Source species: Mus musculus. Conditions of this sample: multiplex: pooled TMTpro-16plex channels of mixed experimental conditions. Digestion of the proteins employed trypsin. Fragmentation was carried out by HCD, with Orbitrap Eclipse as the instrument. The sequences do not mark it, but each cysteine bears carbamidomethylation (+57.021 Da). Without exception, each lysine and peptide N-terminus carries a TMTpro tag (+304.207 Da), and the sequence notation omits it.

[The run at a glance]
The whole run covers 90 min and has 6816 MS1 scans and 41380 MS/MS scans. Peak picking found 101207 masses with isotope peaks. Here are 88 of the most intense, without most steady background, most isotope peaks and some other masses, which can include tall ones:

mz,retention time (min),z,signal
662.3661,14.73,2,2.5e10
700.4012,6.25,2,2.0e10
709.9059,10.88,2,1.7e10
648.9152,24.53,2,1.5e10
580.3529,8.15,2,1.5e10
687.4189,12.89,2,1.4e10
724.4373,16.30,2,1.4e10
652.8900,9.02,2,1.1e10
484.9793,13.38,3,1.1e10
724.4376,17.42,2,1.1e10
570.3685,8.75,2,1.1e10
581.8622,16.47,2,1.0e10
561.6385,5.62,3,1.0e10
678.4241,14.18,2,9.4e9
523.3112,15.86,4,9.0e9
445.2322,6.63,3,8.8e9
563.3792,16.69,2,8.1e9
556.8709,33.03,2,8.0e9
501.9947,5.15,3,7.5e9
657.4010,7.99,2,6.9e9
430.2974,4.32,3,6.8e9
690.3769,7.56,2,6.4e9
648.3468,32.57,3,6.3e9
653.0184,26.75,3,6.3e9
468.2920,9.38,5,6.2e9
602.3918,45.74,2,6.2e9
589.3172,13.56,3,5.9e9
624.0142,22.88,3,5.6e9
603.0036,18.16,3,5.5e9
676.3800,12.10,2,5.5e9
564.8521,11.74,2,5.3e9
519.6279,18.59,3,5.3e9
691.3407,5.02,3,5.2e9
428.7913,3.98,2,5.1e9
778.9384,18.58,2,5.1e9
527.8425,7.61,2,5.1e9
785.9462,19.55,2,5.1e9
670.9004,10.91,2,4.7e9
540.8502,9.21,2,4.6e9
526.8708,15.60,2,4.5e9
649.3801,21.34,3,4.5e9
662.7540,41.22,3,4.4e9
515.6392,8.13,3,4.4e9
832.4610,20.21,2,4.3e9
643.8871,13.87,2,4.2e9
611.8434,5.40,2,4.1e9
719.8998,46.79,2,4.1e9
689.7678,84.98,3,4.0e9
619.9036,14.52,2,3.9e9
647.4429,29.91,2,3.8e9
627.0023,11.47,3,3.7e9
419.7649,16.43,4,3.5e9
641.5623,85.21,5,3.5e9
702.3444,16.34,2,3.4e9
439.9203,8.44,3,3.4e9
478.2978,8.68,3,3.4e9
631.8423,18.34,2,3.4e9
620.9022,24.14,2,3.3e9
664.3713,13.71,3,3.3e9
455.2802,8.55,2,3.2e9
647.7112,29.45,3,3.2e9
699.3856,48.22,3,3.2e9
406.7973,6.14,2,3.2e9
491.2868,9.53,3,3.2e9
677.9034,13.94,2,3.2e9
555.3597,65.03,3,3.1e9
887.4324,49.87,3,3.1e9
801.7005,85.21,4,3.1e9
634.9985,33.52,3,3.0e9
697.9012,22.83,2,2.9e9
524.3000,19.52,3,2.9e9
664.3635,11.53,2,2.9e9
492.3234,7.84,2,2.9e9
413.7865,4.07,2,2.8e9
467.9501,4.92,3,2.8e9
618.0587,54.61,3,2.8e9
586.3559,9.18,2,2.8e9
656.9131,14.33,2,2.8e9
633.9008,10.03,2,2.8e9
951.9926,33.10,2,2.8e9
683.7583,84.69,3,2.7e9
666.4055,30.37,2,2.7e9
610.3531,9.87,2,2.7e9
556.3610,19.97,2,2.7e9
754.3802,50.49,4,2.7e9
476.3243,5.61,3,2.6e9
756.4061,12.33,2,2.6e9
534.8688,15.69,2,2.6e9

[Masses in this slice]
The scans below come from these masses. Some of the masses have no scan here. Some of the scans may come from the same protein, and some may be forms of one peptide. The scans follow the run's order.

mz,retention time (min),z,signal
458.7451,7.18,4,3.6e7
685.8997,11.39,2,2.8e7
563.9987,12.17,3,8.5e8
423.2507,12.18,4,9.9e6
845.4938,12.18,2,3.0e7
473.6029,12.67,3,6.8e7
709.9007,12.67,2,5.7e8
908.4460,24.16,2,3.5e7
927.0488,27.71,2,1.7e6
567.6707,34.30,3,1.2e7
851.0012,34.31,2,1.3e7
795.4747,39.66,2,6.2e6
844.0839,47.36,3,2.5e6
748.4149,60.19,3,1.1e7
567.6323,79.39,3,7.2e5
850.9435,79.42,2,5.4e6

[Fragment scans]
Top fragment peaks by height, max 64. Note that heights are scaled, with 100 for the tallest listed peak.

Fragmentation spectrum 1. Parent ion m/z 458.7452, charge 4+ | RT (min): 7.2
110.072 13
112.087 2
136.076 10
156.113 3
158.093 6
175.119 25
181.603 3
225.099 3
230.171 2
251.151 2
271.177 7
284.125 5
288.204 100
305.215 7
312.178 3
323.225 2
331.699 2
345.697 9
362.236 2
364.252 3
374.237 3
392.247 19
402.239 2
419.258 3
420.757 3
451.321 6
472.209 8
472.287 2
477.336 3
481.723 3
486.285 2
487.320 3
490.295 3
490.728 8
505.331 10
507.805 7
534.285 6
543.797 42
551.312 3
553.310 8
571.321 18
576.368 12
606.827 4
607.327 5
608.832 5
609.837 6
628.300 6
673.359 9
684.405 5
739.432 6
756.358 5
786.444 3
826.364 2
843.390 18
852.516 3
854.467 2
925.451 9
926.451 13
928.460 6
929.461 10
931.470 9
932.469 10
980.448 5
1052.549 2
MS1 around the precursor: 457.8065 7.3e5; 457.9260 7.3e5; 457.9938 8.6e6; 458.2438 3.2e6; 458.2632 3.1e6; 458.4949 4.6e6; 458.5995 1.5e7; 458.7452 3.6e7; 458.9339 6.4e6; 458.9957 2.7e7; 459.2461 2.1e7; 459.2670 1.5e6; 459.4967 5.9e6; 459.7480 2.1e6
Leading candidate: SLAYIHSQGVCHR [very strong, 99%]
Marked peaks:
  110.072 imm(H)
  112.087 imm(R-NH3)
  136.076 imm(Y)
  158.093 y1-NH3
  175.119 y1
  305.215 cleaved tag
  312.178 y2
  364.252 a1
  392.247 b1
  472.209 y3
  477.336 a2
  481.723 y8-H2O^2
  486.285 b6-H2O^2
  487.320 b2-H2O
  490.728 y8^2
  505.331 b2
  576.368 b3
  628.300 y5
  739.432 b4
  756.358 y6
  826.364 y7-NH3
  843.390 y7
  852.516 b5
  980.448 y8

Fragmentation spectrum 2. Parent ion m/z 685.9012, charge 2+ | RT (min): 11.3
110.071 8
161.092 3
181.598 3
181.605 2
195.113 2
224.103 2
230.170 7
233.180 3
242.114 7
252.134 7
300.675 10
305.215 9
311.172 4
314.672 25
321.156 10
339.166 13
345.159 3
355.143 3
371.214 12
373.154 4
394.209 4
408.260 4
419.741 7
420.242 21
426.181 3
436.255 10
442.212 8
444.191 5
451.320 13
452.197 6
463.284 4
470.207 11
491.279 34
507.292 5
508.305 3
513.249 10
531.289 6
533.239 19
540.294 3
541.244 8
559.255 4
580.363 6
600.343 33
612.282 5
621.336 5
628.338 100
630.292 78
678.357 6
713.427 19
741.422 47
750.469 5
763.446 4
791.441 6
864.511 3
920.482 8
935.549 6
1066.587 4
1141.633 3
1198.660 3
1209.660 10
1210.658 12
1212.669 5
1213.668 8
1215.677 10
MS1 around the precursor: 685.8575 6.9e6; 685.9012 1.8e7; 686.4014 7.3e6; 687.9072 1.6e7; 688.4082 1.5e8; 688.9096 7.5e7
Leading candidate: MANGIEK [strong, 90%]
Marked peaks:
  305.215 cleaved tag
  408.260 a1
  436.255 b1
  451.320 y1
  507.292 b2
  580.363 y2
  621.336 b3
  678.357 b4
  750.469 y4
  763.446 a5
  791.441 b5
  864.511 y5
  920.482 b6
  935.549 y6

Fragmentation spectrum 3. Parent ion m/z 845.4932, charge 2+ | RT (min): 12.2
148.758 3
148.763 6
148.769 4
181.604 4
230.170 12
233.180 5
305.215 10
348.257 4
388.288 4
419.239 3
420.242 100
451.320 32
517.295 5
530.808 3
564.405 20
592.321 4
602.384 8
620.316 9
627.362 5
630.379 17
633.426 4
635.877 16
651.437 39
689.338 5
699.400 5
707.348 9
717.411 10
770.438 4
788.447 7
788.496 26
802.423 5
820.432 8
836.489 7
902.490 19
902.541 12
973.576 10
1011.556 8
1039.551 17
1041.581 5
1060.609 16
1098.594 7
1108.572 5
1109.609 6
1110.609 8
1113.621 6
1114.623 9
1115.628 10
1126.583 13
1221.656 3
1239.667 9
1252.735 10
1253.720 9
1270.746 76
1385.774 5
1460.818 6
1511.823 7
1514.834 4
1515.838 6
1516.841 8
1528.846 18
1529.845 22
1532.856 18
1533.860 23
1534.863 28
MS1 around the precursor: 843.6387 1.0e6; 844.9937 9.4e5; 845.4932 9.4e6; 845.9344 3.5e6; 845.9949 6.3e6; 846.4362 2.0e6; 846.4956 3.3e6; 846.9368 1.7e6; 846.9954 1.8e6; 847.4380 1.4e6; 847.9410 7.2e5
Leading candidate: DPLSANHSLK [very strong, 99%]
Marked peaks:
  305.215 cleaved tag
  420.242 b1
  451.320 y1
  517.295 b2
  530.808 y7^2
  564.405 y2
  602.384 a3
  620.316 internal PLSANH
  627.362 y9-NH3^2
  630.379 b3
  633.426 y3-H2O
  635.877 y9^2
  651.437 y3
  699.400 b4-H2O
  717.411 b4
  770.438 b5-H2O
  788.447 b5
  788.496 y4
  836.489 p-H2O^2
  902.490 b6
  902.541 y5
  973.576 y6
  1011.556 a7
  1039.551 b7
  1060.609 y7
  1098.594 a8
  1108.572 b8-H2O
  1126.583 b8
  1221.656 b9-H2O
  1239.667 b9
  1252.735 y9-H2O
  1253.720 y9-NH3
  1270.746 y9

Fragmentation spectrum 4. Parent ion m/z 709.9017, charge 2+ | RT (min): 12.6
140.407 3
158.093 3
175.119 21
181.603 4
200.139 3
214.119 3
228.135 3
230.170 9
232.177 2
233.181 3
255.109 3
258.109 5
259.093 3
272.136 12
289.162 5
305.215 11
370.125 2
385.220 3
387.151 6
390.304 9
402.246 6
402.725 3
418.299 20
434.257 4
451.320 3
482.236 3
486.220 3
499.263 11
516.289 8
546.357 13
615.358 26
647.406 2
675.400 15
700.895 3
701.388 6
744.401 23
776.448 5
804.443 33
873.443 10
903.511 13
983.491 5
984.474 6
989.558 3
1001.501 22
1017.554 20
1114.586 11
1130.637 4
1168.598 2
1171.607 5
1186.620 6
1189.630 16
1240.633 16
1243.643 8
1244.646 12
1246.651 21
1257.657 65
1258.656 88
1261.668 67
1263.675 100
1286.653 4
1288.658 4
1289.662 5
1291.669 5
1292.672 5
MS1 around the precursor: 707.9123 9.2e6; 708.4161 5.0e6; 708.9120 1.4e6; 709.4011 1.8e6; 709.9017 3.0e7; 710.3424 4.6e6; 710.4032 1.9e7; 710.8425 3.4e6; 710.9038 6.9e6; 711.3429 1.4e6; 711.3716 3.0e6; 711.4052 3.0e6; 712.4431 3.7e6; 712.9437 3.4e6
Leading candidate: LQEEVNINR [very strong, 99%]
Marked peaks:
  158.093 y1-NH3
  175.119 y1
  272.136 y2-NH3
  289.162 y2
  305.215 cleaved tag
  385.220 y3-NH3
  387.151 internal QEE
  390.304 a1
  402.246 y3
  418.299 b1
  486.220 internal QEEV
  499.263 y4-NH3
  516.289 y4
  546.357 b2
  615.358 y5
  647.406 a3
  675.400 b3
  700.895 p-H2O^2
  701.388 p-NH3^2
  744.401 y6
  776.448 a4
  804.443 b4
  873.443 y7
  903.511 b5
  983.491 y8-H2O
  984.474 y8-NH3
  989.558 a6
  1001.501 y8
  1017.554 b6
  1130.637 b7

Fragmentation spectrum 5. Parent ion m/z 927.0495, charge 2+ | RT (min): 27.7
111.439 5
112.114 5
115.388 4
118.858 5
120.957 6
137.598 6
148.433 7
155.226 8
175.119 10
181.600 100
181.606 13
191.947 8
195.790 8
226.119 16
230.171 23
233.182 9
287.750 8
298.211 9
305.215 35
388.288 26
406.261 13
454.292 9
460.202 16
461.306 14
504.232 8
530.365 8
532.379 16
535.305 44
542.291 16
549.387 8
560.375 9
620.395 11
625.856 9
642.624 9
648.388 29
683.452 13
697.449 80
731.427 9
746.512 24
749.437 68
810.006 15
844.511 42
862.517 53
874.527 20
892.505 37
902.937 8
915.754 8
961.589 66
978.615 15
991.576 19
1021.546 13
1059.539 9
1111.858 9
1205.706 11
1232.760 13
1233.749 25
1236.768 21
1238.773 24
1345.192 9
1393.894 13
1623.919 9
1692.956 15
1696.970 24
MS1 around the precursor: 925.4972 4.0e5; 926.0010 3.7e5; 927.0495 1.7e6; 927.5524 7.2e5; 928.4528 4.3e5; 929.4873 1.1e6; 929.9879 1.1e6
Leading candidate: TEITIVKPQES [very strong, 99%]
Marked peaks:
  226.119 internal PQ
  305.215 cleaved tag
  406.261 b1
  460.202 y4
  530.365 internal KP
  532.379 internal VK
  535.305 b2
  620.395 a3
  648.388 b3
  697.449 b7^2
  731.427 b4-H2O
  746.512 internal TIVK
  749.437 b4
  810.006 b9^2
  844.511 b5-H2O
  862.517 b5
  874.527 b10^2
  892.505 y5
  961.589 b6
  991.576 y6
  1205.706 y8
  1393.894 b7

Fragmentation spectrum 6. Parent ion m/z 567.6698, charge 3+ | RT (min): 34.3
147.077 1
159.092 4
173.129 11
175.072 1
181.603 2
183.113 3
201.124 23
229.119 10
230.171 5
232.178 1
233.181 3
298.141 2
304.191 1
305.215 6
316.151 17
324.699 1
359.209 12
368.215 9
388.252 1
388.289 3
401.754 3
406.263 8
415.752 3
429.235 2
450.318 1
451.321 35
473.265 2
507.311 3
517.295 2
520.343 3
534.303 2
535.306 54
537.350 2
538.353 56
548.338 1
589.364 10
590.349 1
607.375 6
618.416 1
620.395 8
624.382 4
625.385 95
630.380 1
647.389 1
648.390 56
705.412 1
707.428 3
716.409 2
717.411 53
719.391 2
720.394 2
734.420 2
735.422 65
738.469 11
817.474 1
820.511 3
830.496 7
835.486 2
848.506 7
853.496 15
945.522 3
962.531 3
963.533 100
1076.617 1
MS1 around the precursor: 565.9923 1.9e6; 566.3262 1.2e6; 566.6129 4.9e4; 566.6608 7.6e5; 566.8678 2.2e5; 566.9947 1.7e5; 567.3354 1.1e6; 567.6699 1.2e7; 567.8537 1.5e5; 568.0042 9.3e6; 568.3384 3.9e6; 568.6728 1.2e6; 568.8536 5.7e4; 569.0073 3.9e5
Leading candidate: TEISIDISSK [very strong, 99%]
Marked peaks:
  147.077 internal SS-CO
  173.129 internal IS-CO
  175.072 internal SS
  183.113 internal IS-H2O
  201.124 internal IS
  229.119 internal ID
  298.141 internal SID-H2O
  304.191 y3-H2O^2
  305.215 cleaved tag
  316.151 internal SID
  406.263 b1
  429.235 internal ISID
  451.321 y1
  507.311 a2
  517.295 b2-H2O
  520.343 y2-H2O
  535.306 b2
  538.353 y2
  607.375 y3-H2O
  620.395 a3
  625.385 y3
  630.380 b3-H2O
  648.390 b3
  707.428 a4
  717.411 b4-H2O
  735.422 b4
  738.469 y4
  820.511 a5
  830.496 b5-H2O
  835.486 y5-H2O
  848.506 b5
  853.496 y5
  945.522 b6-H2O
  963.533 b6
  1076.617 b7

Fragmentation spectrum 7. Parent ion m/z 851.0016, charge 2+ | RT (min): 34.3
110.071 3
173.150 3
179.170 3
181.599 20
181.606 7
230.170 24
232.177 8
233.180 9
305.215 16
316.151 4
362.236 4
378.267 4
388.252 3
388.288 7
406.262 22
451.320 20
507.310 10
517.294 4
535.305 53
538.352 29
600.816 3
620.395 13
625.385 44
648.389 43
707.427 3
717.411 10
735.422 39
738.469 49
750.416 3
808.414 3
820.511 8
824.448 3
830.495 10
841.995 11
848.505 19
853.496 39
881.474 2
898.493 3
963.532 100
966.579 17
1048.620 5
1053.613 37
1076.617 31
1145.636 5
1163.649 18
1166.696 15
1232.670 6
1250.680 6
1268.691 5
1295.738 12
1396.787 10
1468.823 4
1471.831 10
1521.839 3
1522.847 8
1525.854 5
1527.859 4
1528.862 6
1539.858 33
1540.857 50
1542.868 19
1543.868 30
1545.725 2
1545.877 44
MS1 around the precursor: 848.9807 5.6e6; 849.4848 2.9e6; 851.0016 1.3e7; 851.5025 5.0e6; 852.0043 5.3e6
Same neutral mass as scan 6, in a different charge state and at about the same time. The peaks in common include that scan's b5, b6, b7, y1, y2, y3, y4 and y5.
Leading candidate: TEISIDISSK [very strong, 99%]
Marked peaks:
  305.215 cleaved tag
  316.151 internal SID
  378.267 a1
  406.262 b1
  451.320 y1
  507.310 a2
  517.294 b2-H2O
  535.305 b2
  538.352 y2
  620.395 a3
  625.385 y3
  648.389 b3
  707.427 a4
  717.411 b4-H2O
  735.422 b4
  738.469 y4
  820.511 a5
  830.495 b5-H2O
  841.995 p-H2O^2
  848.505 b5
  853.496 y5
  963.532 b6
  966.579 y6
  1048.620 a7
  1053.613 y7
  1076.617 b7
  1145.636 b8-H2O
  1163.649 b8
  1166.696 y8
  1232.670 b9-H2O
  1250.680 b9
  1295.738 y9

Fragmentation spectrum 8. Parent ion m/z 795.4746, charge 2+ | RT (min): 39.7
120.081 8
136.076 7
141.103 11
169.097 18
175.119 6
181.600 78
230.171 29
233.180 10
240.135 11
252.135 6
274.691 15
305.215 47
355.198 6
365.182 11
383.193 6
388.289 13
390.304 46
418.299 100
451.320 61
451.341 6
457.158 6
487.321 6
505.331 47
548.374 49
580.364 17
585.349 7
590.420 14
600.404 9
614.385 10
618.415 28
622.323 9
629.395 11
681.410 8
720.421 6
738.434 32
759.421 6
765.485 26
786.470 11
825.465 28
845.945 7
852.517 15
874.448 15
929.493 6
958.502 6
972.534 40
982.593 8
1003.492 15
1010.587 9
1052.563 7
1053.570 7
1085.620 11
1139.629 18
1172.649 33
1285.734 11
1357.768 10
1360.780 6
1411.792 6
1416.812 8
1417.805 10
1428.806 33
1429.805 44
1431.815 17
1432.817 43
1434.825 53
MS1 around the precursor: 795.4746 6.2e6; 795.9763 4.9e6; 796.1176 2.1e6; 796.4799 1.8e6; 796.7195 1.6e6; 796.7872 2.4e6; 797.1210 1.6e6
Leading candidate: ISIFSGTEK [very strong, 99%]
Marked peaks:
  120.081 imm(F)
  305.215 cleaved tag
  390.304 a1
  418.299 b1
  451.320 y1
  487.321 b2-H2O
  505.331 b2
  580.364 y2
  590.420 a3
  600.404 b3-H2O
  618.415 b3
  681.410 y3
  720.421 y4-H2O
  738.434 y4
  765.485 b4
  786.470 p-H2O^2
  825.465 y5
  852.517 b5
  972.534 y6
  982.593 a7
  1010.587 b7
  1085.620 y7
  1139.629 b8
  1172.649 y8

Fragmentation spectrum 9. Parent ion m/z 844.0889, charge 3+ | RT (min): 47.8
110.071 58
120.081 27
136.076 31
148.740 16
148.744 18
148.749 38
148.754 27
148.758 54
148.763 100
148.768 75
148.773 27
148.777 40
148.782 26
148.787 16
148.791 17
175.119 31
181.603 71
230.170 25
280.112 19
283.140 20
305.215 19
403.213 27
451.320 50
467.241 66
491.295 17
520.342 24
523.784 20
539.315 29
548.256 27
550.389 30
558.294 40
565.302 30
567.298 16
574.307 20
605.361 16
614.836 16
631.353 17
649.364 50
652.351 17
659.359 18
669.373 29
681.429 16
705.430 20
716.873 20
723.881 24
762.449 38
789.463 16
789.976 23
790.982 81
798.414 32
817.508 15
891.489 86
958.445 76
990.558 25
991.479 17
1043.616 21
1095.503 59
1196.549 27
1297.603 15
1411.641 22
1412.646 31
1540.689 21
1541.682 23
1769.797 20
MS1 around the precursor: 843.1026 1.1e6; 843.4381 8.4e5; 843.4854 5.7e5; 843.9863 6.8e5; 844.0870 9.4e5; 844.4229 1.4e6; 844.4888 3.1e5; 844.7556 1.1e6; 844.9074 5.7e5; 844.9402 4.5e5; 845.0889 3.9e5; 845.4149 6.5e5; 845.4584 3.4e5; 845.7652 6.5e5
Leading candidate: WGTIEVENTTHCEFAYLR [very strong, 99%]
Marked peaks:
  110.071 imm(H)
  120.081 imm(F)
  136.076 imm(Y)
  175.119 y1
  305.215 cleaved tag
  491.295 b1
  548.256 y8^2
  631.353 b3-H2O
  649.364 b3
  652.351 y5-NH3
  669.373 y5
  762.449 b4
  798.414 y6
  891.489 b5
  958.445 y7
  990.558 b6
  1095.503 y8
  1196.549 y9
  1297.603 y10
  1411.641 y11
  1412.646 y11 13C
  1540.689 y12
  1541.682 y12 13C

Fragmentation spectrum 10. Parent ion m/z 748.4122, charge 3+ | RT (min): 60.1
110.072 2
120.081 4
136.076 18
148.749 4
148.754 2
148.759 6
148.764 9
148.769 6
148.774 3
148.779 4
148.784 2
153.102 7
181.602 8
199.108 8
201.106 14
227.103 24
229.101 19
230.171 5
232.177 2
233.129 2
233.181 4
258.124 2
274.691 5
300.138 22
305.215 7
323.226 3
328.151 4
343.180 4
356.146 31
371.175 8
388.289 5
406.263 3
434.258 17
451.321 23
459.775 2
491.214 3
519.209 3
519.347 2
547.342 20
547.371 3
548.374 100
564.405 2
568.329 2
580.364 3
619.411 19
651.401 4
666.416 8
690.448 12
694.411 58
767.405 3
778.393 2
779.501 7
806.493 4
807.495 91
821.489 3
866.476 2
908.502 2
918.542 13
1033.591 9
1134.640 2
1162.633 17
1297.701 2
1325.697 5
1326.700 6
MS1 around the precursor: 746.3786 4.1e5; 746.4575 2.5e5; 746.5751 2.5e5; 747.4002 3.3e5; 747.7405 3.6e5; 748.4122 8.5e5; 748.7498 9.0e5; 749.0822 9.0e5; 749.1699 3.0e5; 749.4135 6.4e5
Leading candidate: ELFLPEEYPMAAPK [very strong, 99%]
Marked peaks:
  120.081 imm(F)
  136.076 imm(Y)
  199.108 internal PE-CO
  201.106 internal PM-CO
  227.103 internal PE
  229.101 internal PM
  274.691 y2^2
  300.138 internal PMA
  305.215 cleaved tag
  356.146 internal PEE
  371.175 internal PMAA
  406.263 a1
  434.258 b1
  451.321 y1
  459.775 y6^2
  519.209 internal PEEY
  519.347 a2
  547.342 b2
  548.374 y2
  619.411 y3
  666.416 a3
  690.448 y4
  694.411 b3
  779.501 a4
  807.495 b4
  821.489 y5
  918.542 y6
  1033.591 b6
  1134.640 a7
  1162.633 b7
  1297.701 a8
  1325.697 b8
  1326.700 b8 13C

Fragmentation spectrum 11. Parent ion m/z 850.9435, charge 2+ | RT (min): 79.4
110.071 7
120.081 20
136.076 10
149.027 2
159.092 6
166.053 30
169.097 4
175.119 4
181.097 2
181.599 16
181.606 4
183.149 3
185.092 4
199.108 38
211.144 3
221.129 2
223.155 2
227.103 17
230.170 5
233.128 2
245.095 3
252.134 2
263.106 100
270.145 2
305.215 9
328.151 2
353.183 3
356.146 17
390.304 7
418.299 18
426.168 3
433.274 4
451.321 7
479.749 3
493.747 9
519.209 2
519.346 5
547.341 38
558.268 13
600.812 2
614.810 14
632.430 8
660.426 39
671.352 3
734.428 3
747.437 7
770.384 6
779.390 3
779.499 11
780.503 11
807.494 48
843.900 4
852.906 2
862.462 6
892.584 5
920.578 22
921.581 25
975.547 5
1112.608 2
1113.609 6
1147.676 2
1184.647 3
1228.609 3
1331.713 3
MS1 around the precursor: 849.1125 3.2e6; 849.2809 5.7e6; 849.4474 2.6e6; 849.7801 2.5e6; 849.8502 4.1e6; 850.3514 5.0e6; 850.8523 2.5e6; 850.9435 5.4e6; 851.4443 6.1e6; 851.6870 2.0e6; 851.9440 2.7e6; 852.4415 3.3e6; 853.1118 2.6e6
Leading candidate: LELFLPEEYPM[Oxidation] [very strong, 99%]
Marked peaks:
  120.081 imm(F)
  136.076 imm(Y)
  166.053 y1
  183.149 internal LP-CO
  199.108 y2-CH4SO
  211.144 internal LP
  227.103 internal PE
  245.095 y2-H2O
  263.106 y2
  305.215 cleaved tag
  356.146 internal PEE
  390.304 a1
  418.299 b1
  426.168 y3
  519.209 internal PEEY
  519.346 a2
  547.341 b2
  632.430 a3
  660.426 b3
  779.499 a4
  780.503 a4 13C
  807.494 b4
  892.584 a5
  920.578 b5
  921.581 b5 13C

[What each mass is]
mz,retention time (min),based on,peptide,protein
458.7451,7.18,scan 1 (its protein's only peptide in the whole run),SLAYIHSQGVCHR,Gsk3a (rests on one peptide)
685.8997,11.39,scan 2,MANGIEK,Septin9
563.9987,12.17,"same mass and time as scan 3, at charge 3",DPLSANHSLK,Pak2
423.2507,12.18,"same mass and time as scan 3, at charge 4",DPLSANHSLK,Pak2
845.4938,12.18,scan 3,DPLSANHSLK,Pak2
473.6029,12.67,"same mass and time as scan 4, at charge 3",LQEEVNINR,Septin9
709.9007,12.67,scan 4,LQEEVNINR,Septin9
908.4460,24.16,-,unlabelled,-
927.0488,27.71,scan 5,TEITIVKPQES,Septin9
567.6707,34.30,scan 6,TEISIDISSK,Septin9
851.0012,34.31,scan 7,TEISIDISSK,Septin9
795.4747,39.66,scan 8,ISIFSGTEK,Pak2
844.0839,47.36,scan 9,WGTIEVENTTHCEFAYLR,Septin9
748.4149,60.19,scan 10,ELFLPEEYPMAAPK,Ube2n
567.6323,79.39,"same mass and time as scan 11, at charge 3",LELFLPEEYPM[Oxidation],Ube2n
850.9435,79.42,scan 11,LELFLPEEYPM[Oxidation],Ube2n

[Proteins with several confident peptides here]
- Scans 2, 4, 5, 6, 7 and 9: 5 peptides of Septin-9 (Septin9, Q80UG5). These scans cover residues 108-117, 151-161, 389-397, 518-535 and 570-576 of its 583 residues.
- Scans 3 and 8: 2 peptides of Serine/threonine-protein kinase PAK 2 (Pak2, Q8CIN4). These scans cover residues 29-38 and 54-62 of its 524 residues.
- Scans 10 and 11: 2 peptides of Ubiquitin-conjugating enzyme E2 N (Ube2n, P61089). These scans cover residues 54-68 of its 152 residues.